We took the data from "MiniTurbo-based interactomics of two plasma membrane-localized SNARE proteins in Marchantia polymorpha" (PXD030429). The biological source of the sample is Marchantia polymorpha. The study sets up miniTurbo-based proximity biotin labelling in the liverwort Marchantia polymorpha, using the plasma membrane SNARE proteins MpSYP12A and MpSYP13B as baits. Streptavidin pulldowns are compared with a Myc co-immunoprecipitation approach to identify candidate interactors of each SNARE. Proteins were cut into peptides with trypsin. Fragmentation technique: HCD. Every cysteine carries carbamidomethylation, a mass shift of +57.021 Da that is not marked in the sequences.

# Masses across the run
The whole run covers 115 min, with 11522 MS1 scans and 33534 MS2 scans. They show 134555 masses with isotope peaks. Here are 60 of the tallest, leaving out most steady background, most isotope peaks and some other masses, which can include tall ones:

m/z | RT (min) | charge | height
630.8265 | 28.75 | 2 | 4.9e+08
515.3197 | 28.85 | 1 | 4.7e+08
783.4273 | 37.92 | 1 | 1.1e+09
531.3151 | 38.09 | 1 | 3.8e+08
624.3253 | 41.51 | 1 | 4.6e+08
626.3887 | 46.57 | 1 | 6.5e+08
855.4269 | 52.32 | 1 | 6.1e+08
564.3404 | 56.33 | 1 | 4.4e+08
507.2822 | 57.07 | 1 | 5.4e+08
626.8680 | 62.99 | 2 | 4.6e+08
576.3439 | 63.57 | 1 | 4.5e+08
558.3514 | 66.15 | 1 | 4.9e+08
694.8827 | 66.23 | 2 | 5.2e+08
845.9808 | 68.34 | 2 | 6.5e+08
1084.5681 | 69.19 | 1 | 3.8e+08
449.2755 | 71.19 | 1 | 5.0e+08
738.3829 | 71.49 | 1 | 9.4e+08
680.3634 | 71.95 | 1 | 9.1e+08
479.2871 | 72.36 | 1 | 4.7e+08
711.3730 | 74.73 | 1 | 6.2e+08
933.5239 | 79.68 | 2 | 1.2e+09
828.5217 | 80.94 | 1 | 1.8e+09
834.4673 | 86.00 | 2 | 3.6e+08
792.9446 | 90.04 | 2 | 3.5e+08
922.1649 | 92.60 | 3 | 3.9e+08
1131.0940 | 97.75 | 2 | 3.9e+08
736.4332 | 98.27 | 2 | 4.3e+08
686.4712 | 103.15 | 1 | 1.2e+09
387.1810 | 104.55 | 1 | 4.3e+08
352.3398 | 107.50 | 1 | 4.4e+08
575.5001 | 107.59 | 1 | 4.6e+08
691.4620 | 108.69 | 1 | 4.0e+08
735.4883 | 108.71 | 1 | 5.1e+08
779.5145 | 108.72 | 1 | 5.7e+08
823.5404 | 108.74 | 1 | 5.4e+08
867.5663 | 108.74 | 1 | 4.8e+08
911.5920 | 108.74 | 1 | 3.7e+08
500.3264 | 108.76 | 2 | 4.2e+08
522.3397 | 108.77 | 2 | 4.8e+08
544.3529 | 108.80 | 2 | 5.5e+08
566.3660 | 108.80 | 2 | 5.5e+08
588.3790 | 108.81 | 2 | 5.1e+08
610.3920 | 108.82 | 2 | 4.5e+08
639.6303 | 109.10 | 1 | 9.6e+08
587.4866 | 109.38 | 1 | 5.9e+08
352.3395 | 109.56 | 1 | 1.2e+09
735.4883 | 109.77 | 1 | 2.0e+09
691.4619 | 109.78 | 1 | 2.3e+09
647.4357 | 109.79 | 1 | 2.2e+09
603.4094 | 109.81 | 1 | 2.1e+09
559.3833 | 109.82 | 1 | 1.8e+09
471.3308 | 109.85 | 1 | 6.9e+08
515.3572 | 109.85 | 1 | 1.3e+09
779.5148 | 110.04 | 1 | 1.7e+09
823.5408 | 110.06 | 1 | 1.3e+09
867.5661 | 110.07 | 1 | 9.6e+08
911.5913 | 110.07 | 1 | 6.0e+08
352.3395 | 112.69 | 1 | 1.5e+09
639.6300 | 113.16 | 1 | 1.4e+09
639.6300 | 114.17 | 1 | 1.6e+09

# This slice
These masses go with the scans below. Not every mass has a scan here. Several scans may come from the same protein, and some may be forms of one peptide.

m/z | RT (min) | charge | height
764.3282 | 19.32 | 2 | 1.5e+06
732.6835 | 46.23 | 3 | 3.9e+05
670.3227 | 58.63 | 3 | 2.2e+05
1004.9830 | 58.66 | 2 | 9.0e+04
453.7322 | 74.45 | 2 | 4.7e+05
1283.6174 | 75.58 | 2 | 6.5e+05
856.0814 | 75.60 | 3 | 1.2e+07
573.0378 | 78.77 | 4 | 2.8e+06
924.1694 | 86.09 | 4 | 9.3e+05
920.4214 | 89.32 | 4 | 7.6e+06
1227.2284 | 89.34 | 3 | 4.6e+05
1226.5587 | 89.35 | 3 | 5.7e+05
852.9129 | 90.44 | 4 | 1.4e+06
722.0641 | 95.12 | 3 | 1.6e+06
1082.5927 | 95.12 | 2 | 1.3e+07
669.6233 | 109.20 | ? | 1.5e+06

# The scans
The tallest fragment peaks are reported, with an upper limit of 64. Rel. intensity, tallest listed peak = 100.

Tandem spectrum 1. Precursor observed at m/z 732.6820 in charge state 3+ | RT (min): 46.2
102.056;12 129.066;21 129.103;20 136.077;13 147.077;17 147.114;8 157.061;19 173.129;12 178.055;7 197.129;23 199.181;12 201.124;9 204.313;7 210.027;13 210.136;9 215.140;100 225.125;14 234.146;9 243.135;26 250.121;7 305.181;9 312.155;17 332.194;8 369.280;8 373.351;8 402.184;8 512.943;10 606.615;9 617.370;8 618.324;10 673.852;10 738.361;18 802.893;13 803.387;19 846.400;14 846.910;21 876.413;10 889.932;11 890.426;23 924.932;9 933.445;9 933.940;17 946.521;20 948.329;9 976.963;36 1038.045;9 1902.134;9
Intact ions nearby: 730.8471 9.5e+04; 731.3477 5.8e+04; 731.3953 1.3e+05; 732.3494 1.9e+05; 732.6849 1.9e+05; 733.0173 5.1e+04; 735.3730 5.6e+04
Rank 1: EISSSSEDEADVVTKANGAASK via the M+1 peak (confidence 99%)
Source protein: Serine decarboxylase (AXG93_1420s1010, A0A176VWP5)
Ion assignments: 147.114 (y1), 234.146 (y2), 305.181 (y3), 618.324 (y7), 946.521 (y10), 738.361 (y15++), 802.893 (y16++), 846.400 (y17++), 889.932 (y18++), 933.445 (y19++), 976.963 (y20++), 243.135 (b2), 129.103 (y1-H2O), 924.932 (y19-NH3++), 225.125 (b2-H2O), 312.155 (b3-H2O), 102.056 (a1), 215.140 (a2), 129.066 (int. GA), 173.129 (int. IS-CO), 201.124 (int. IS), 803.387 (y16++ 13C), 890.426 (y18++ 13C), 933.940 (y19++ 13C)

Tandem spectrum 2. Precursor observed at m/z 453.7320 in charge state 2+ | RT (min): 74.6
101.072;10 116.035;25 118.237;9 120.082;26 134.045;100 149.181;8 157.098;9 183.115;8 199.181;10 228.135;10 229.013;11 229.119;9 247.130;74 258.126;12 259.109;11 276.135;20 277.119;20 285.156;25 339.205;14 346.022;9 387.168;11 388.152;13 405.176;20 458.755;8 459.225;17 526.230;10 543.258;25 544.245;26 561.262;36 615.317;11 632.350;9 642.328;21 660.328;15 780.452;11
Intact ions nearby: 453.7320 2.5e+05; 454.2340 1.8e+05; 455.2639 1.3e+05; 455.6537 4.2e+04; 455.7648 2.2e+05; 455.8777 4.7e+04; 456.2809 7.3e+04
Rank 1: QFEVGVLD (confidence 99%)
Source protein: Serine decarboxylase (AXG93_1420s1010, A0A176VWP5)
Ion assignments: 134.045 (y1), 247.130 (y2), 276.135 (b2), 405.176 (b3), 561.262 (b5), 660.328 (b6), 116.035 (y1-H2O), 229.119 (y2-H2O), 258.126 (b2-H2O), 259.109 (b2-NH3), 387.168 (b3-H2O), 388.152 (b3-NH3), 543.258 (b5-H2O), 544.245 (b5-NH3), 642.328 (b6-H2O), 101.072 (a1), 157.098 (int. VG), 277.119 (int. FE), 120.082 (imm. F)

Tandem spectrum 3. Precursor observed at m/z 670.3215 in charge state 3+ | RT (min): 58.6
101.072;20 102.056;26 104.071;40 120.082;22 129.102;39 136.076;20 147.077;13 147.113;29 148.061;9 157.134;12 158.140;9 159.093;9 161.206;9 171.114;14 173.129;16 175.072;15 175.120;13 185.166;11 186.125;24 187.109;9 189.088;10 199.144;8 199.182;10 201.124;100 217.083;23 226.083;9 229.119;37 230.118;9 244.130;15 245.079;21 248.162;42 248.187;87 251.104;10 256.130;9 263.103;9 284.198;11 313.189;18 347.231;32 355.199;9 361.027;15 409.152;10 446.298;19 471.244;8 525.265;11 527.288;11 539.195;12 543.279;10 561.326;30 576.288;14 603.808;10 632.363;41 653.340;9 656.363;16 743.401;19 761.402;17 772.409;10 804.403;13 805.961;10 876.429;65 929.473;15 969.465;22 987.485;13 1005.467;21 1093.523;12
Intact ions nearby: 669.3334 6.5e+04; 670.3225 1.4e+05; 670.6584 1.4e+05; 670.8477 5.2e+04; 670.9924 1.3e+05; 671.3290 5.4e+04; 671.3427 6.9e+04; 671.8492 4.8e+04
Rank 1: DLGKEISSSSEDEADVVTK (confidence 99%)
Source protein: Serine decarboxylase (AXG93_1420s1010, A0A176VWP5)
Ion assignments: 147.113 (y1), 248.162 (y2), 347.231 (y3), 446.298 (y4), 561.326 (y5), 632.363 (y6), 761.402 (y7), 876.429 (y8), 1005.467 (y9), 229.119 (b2), 543.279 (b5), 656.363 (b6), 743.401 (b7), 129.102 (y1-H2O), 525.265 (b5-H2O), 201.124 (a2), 102.056 (imm. E)

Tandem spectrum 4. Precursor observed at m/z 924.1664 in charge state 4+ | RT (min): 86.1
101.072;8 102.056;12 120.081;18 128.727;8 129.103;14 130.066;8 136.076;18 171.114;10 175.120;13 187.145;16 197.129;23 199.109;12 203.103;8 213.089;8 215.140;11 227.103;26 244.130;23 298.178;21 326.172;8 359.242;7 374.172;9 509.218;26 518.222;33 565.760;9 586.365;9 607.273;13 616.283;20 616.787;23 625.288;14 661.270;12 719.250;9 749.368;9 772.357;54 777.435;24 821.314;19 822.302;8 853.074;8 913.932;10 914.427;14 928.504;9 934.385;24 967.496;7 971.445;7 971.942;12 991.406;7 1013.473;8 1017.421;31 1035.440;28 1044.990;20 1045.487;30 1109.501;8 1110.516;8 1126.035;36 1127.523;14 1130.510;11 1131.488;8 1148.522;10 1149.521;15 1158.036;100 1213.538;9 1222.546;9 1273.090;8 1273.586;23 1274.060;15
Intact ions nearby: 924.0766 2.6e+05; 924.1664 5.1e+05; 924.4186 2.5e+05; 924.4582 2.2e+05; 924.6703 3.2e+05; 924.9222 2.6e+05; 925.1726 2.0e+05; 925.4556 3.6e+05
Rank 1: NFHDFCLTITEPEFDDDVTGEKDAYM[Oxidation]AGVLAR via the M+1 peak (confidence 99%)
Source protein: Serine decarboxylase (AXG93_1420s1010, A0A176VWP5)
Ion assignments: 175.120 (y1), 359.242 (y3), 586.365 (y6), 967.496 (y9), 749.368 (y14++), 913.932 (y17++), 971.445 (y18++), 1044.990 (y19++), 1109.501 (y20++), 1158.036 (y21++), 772.357 (y21+++), 1222.546 (y22++), 1273.090 (y23++), 661.270 (b5), 821.314 (b6), 934.385 (b7), 1035.440 (b8), 518.222 (b8++), 1148.522 (b9), 625.288 (b10++), 991.406 (b16++), 1126.035 (y21-CH4SO++), 1149.521 (y21-NH3++), 1213.538 (y22-H2O++), 1017.421 (b8-H2O), 509.218 (b8-H2O++), 1130.510 (b9-H2O), 1131.488 (b9-NH3), 565.760 (b9-H2O++), 616.283 (b10-H2O++), 187.145 (int. LT-CO), 197.129 (int. LT-H2O), 199.109 (int. EP-CO), 215.140 (int. LT), 227.103 (int. EP), 244.130 (int. KD), 374.172 (int. PEF), 719.250 (int. PEFDDD), 102.056 (imm. E), 120.081 (imm. F), 136.076 (imm. Y), 616.787 (b10-H2O++ 13C), 914.427 (y17++ 13C), 971.942 (y18++ 13C), 1045.487 (y19++ 13C), 1273.586 (y23++ 13C)

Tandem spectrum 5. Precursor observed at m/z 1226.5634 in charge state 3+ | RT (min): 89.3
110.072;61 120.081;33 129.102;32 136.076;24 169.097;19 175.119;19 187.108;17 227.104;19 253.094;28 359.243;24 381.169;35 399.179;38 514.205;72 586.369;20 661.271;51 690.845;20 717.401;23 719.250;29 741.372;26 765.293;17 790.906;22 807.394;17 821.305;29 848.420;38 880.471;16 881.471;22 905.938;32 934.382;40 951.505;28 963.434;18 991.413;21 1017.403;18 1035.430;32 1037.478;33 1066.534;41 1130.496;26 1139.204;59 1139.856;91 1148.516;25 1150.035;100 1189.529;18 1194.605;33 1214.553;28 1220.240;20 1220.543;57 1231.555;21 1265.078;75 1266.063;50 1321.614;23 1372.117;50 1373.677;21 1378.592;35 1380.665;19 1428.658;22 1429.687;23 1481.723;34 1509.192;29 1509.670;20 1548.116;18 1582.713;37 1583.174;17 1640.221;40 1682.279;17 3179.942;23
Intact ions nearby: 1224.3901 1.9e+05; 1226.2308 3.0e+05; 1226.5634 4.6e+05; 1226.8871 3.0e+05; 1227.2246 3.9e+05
Rank 1: NFHDFCLTITEPEFDDDVTGEKDAYMAGVLAR via the M+1 peak (confidence 99%)
Source protein: Serine decarboxylase (AXG93_1420s1010, A0A176VWP5)
Ion assignments: 175.119 (y1), 359.243 (y3), 586.369 (y6), 717.401 (y7), 880.471 (y8), 951.505 (y9), 1066.534 (y10), 690.845 (y13++), 1481.723 (y14), 741.372 (y14++), 790.906 (y15++), 848.420 (y16++), 905.938 (y17++), 963.434 (y18++), 1150.035 (y21++), 1214.553 (y22++), 1265.078 (y23++), 1321.614 (y24++), 1372.117 (y25++), 1428.658 (y26++), 399.179 (b3), 514.205 (b4), 661.271 (b5), 821.305 (b6), 934.382 (b7), 1035.430 (b8), 1148.516 (b9), 1378.592 (b11), 991.413 (b16++), 381.169 (b3-H2O), 1130.496 (b9-H2O), 1231.555 (b10-H2O), 1220.240 (precursor-H2O+++), 1220.543 (precursor-NH3+++), 227.104 (int. EP), 253.094 (int. HD), 719.250 (int. PEFDDD), 110.072 (imm. H), 120.081 (imm. F), 136.076 (imm. Y), 881.471 (y8 13C)

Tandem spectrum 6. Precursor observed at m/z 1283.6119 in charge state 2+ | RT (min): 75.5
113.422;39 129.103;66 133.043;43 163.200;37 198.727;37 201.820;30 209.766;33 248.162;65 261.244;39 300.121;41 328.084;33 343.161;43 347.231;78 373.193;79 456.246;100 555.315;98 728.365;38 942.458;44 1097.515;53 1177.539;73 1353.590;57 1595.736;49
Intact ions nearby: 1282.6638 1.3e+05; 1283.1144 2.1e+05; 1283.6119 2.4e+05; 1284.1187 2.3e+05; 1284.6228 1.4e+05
Rank 1: VICPSDLGKEISSSSEDEADVVTK via the M+1 peak (confidence 60%)
Source protein: Serine decarboxylase (AXG93_1420s1010, A0A176VWP5), if the peptide is right
Ion assignments: 248.162 (y2), 347.231 (y3), 1595.736 (y15), 373.193 (b3), 129.103 (y1-H2O), 728.365 (b14-H2O++), 300.121 (int. PSD), 133.043 (imm. C(cam))

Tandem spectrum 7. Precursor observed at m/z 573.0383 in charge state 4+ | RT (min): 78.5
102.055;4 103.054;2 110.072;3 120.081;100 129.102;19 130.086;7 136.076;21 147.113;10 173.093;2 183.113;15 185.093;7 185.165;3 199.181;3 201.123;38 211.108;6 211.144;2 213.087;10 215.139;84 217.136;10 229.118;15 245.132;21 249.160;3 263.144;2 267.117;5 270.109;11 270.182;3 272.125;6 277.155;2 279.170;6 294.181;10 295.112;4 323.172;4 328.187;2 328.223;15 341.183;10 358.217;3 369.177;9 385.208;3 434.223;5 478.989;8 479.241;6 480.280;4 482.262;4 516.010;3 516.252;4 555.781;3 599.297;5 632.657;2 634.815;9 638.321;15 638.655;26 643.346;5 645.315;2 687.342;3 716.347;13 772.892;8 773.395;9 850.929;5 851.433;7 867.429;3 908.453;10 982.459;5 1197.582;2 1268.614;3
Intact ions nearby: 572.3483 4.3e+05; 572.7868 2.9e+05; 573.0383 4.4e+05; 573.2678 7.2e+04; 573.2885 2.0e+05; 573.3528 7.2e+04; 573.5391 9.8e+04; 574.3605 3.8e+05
Rank 1: EVFPDGVLYASKDSHYSVFK via the M+1 peak (confidence 99%)
Source protein: Serine decarboxylase (AXG93_1420s1010, A0A176VWP5)
Ion assignments: 147.113 (y1), 294.181 (y2), 480.280 (y4), 643.346 (y5), 867.429 (y7), 434.223 (y7++), 982.459 (y8), 555.781 (y9++), 1197.582 (y10), 599.297 (y10++), 1268.614 (y11), 634.815 (y11++), 716.347 (y12++), 772.892 (y13++), 850.929 (y15++), 908.453 (y16++), 638.321 (y17+++), 478.989 (y17++++), 687.342 (y18+++), 229.118 (b2), 129.102 (y1-H2O), 130.086 (y1-NH3), 277.155 (y2-NH3), 211.108 (b2-H2O), 645.315 (b12-NH3++), 102.055 (a1), 201.123 (a2), 185.093 (int. PD-CO), 213.087 (int. PD), 270.109 (int. PDG), 270.182 (int. GVL), 272.125 (int. DGV), 369.177 (int. PDGV), 385.208 (int. DGVL), 482.262 (int. PDGVL), 110.072 (imm. H), 120.081 (imm. F), 136.076 (imm. Y), 479.241 (y17++++ 13C), 638.655 (y17+++ 13C), 773.395 (y13++ 13C), 851.433 (y15++ 13C)

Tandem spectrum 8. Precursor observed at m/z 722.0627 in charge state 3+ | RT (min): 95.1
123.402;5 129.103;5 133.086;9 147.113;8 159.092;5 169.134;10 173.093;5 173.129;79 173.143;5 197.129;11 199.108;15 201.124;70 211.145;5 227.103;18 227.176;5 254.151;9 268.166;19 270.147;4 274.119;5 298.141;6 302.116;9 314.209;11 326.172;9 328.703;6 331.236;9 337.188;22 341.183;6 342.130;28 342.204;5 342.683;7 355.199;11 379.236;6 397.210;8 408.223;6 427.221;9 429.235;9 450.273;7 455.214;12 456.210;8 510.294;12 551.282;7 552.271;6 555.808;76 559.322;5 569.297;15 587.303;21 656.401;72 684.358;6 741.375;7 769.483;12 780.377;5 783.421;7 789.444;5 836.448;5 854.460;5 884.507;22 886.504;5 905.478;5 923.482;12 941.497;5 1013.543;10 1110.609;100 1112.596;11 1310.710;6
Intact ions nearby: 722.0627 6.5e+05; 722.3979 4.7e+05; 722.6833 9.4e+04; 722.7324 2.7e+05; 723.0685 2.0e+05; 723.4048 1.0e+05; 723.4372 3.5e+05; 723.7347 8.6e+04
Rank 1: SLLDSAPVASLPEDIPLDALK (confidence 99%)
Source protein: Serine decarboxylase (AXG93_1420s1010, A0A176VWP5)
Ion assignments: 147.113 (y1), 331.236 (y3), 656.401 (y6), 328.703 (y6++), 769.483 (y7), 884.507 (y8), 1013.543 (y9), 1110.609 (y10), 555.808 (y10++), 1310.710 (y12), 789.444 (y15++), 201.124 (b2), 314.209 (b3), 429.235 (b4), 587.303 (b6), 684.358 (b7), 783.421 (b8), 854.460 (b9), 941.497 (b10), 129.103 (y1-H2O), 569.297 (b6-H2O), 836.448 (b9-H2O), 923.482 (b10-H2O), 173.129 (a2), 169.134 (int. PV-CO), 197.129 (int. PV), 199.108 (int. PE-CO), 211.145 (int. LP), 227.103 (int. PE), 227.176 (int. LL), 268.166 (int. APV), 326.172 (int. DIP), 342.130 (int. PED), 342.204 (int. LLD), 355.199 (int. SAPV), 397.210 (int. PLDA), 427.221 (int. SLPE), 455.214 (int. LPED), 510.294 (int. PLDAL), 552.271 (int. PEDIP)

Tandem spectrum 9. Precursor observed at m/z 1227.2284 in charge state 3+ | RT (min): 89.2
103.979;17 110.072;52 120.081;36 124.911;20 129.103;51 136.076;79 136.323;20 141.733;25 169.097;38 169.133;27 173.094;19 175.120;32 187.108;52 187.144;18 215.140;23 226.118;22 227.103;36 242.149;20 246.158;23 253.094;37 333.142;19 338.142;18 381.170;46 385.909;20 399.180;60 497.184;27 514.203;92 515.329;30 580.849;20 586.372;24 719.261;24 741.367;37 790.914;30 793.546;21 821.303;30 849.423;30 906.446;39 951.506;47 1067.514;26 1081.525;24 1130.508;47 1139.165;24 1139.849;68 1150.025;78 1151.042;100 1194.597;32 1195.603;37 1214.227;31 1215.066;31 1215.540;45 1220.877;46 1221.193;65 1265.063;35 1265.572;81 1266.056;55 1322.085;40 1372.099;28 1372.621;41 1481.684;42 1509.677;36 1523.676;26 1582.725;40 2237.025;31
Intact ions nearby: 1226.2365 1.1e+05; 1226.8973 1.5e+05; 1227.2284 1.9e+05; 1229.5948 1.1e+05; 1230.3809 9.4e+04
Rank 1: NFHDFCLTITEPEFDDDVTGEKDAYMAGVLAR via the M+3 peak (confidence 90%)
Source protein: Serine decarboxylase (AXG93_1420s1010, A0A176VWP5)
Ion assignments: 175.120 (y1), 246.158 (y2), 515.329 (y5), 586.372 (y6), 951.506 (y9), 741.367 (y14++), 790.914 (y15++), 1150.025 (y21++), 1265.063 (y23++), 399.180 (b3), 514.203 (b4), 821.303 (b6), 381.170 (b3-H2O), 497.184 (b4-NH3), 1130.508 (b9-H2O), 110.072 (imm. H), 120.081 (imm. F), 136.076 (imm. Y), 1265.572 (y23++ 13C)

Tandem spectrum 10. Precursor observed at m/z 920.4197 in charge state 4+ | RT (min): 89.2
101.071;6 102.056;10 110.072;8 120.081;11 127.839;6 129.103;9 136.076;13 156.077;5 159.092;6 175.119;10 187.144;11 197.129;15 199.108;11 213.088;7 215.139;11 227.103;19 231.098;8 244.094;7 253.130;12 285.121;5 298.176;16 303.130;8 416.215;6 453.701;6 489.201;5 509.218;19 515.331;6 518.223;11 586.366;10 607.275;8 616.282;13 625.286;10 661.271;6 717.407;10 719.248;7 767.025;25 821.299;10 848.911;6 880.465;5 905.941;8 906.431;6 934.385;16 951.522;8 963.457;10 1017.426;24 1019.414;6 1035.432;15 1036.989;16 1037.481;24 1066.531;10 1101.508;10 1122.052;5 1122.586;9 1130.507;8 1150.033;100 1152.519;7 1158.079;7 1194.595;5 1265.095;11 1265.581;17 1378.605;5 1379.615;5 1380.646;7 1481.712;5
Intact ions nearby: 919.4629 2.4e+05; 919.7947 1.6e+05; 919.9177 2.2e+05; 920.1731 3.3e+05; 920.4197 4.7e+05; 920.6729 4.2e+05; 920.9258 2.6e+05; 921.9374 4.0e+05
Rank 1: NFHDFCLTITEPEFDDDVTGEKDAYMAGVLAR via the M+2 peak (confidence 99%)
Source protein: Serine decarboxylase (AXG93_1420s1010, A0A176VWP5)
Ion assignments: 175.119 (y1), 515.331 (y5), 586.366 (y6), 717.407 (y7), 880.465 (y8), 951.522 (y9), 1066.531 (y10), 1481.712 (y14), 905.941 (y17++), 963.457 (y18++), 1036.989 (y19++), 1101.508 (y20++), 1150.033 (y21++), 767.025 (y21+++), 1265.095 (y23++), 661.271 (b5), 821.299 (b6), 934.385 (b7), 1035.432 (b8), 518.223 (b8++), 625.286 (b10++), 1378.605 (b11), 1017.426 (b8-H2O), 509.218 (b8-H2O++), 1130.507 (b9-H2O), 616.282 (b10-H2O++), 187.144 (int. LT-CO), 197.129 (int. LT-H2O), 199.108 (int. EP-CO), 213.088 (int. TE-H2O), 215.139 (int. LT), 227.103 (int. EP), 231.098 (int. TE), 416.215 (int. TGEK), 489.201 (int. PEFD), 719.248 (int. PEFDDD), 102.056 (imm. E), 110.072 (imm. H), 120.081 (imm. F), 136.076 (imm. Y), 1379.615 (b11 13C)

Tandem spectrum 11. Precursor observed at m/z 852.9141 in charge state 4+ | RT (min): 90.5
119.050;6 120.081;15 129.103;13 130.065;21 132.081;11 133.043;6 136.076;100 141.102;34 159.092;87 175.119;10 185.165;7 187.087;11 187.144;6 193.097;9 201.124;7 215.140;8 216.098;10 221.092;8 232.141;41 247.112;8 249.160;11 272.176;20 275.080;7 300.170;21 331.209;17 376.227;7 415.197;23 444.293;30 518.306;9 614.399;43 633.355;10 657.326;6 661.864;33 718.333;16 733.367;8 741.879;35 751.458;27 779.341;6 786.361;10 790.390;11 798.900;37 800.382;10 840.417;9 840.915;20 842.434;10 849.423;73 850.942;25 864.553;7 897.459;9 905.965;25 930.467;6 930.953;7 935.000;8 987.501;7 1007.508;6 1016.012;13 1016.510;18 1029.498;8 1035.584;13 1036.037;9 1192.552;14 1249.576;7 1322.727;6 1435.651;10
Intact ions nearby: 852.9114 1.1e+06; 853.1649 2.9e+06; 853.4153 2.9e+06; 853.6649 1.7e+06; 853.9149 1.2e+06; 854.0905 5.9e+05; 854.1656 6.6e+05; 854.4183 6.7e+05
Rank 1: LWDLEKDEYWGYITNCGTEGNLHGILVGR (confidence 99%)
Source protein: Serine decarboxylase (AXG93_1420s1010, A0A176VWP5)
Ion assignments: 175.119 (y1), 232.141 (y2), 331.209 (y3), 444.293 (y4), 614.399 (y6), 751.458 (y7), 518.306 (y10++), 633.355 (y12++), 1322.727 (y13), 661.864 (y13++), 741.879 (y14++), 798.900 (y15++), 849.423 (y16++), 905.965 (y17++), 987.501 (y18++), 1016.012 (y19++), 300.170 (b2), 415.197 (b3), 657.326 (b5), 1029.498 (b8), 1192.552 (b9), 1435.651 (b11), 718.333 (b11++), 733.367 (y14-NH3++), 790.390 (y15-NH3++), 840.417 (y16-H2O++), 840.915 (y16-NH3++), 897.459 (y17-NH3++), 272.176 (a2), 187.144 (int. IT-CO), 193.097 (int. GY-CO), 215.140 (int. IT), 216.098 (int. TN), 221.092 (int. GY), 275.080 (int. NC), 133.043 (imm. C(cam)), 136.076 (imm. Y), 159.092 (imm. W), 1016.510 (y19++ 13C)

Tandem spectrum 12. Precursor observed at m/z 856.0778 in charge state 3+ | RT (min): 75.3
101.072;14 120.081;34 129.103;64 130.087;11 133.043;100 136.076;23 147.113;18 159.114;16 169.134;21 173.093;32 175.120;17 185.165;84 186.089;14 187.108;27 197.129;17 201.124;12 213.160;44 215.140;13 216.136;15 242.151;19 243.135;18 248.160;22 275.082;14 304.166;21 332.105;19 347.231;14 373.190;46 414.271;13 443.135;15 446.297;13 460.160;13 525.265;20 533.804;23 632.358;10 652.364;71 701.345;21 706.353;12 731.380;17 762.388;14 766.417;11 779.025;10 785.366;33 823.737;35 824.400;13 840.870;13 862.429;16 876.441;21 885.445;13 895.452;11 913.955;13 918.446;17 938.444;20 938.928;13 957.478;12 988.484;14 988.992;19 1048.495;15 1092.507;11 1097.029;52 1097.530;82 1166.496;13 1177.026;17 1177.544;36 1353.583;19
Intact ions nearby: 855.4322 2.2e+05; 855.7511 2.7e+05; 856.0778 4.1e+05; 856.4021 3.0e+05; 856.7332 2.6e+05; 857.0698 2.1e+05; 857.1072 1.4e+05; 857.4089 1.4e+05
Rank 1: VICPSDLGKEISSSSEDEADVVTK via the M+1 peak (confidence 99%)
Source protein: Serine decarboxylase (AXG93_1420s1010, A0A176VWP5)
Ion assignments: 147.113 (y1), 248.160 (y2), 347.231 (y3), 446.297 (y4), 632.358 (y6), 876.441 (y8), 1092.507 (y10), 1353.583 (y13), 862.429 (y16++), 1048.495 (y20++), 1097.029 (y21++), 1177.026 (y22++), 213.160 (b2), 373.190 (b3), 129.103 (y1-H2O), 130.087 (y1-NH3), 215.140 (y4-NH3++), 824.400 (b8-H2O), 185.165 (a2), 133.043 (imm. C(cam)), 1097.530 (y21++ 13C)

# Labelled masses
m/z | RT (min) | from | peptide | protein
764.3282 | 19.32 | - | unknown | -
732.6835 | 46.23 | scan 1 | EISSSSEDEADVVTKANGAASK via the M+1 peak | Serine decarboxylase (A0A176VWP5)
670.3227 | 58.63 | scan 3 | DLGKEISSSSEDEADVVTK | Serine decarboxylase (A0A176VWP5)
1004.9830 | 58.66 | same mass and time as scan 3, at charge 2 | DLGKEISSSSEDEADVVTK | Serine decarboxylase (A0A176VWP5)
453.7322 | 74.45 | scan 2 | QFEVGVLD | Serine decarboxylase (A0A176VWP5)
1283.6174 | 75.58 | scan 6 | VICPSDLGKEISSSSEDEADVVTK via the M+1 peak (uncertain) | Serine decarboxylase (A0A176VWP5), if the peptide is right
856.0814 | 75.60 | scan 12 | VICPSDLGKEISSSSEDEADVVTK via the M+1 peak | Serine decarboxylase (A0A176VWP5)
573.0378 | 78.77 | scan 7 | EVFPDGVLYASKDSHYSVFK via the M+1 peak | Serine decarboxylase (A0A176VWP5)
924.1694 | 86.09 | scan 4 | NFHDFCLTITEPEFDDDVTGEKDAYM[Oxidation]AGVLAR via the M+1 peak | Serine decarboxylase (A0A176VWP5)
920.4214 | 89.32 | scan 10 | NFHDFCLTITEPEFDDDVTGEKDAYMAGVLAR via the M+2 peak | Serine decarboxylase (A0A176VWP5)
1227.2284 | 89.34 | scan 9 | NFHDFCLTITEPEFDDDVTGEKDAYMAGVLAR via the M+3 peak | Serine decarboxylase (A0A176VWP5)
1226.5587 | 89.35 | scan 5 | NFHDFCLTITEPEFDDDVTGEKDAYMAGVLAR via the M+1 peak | Serine decarboxylase (A0A176VWP5)
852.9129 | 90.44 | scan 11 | LWDLEKDEYWGYITNCGTEGNLHGILVGR | Serine decarboxylase (A0A176VWP5)
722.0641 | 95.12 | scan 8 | SLLDSAPVASLPEDIPLDALK | Serine decarboxylase (A0A176VWP5)
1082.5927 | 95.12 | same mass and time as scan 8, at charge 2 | SLLDSAPVASLPEDIPLDALK | Serine decarboxylase (A0A176VWP5)
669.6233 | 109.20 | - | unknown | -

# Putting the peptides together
- Scans 1, 2, 3, 4, 5, 7, 8, 9, 10, 11 and 12: 8 peptides of Serine decarboxylase (AXG93_1420s1010, A0A176VWP5). These scans cover residues 28-79, 90-121, 173-180 and 185-233 of its 523 residues. Scan 6 may belong here too.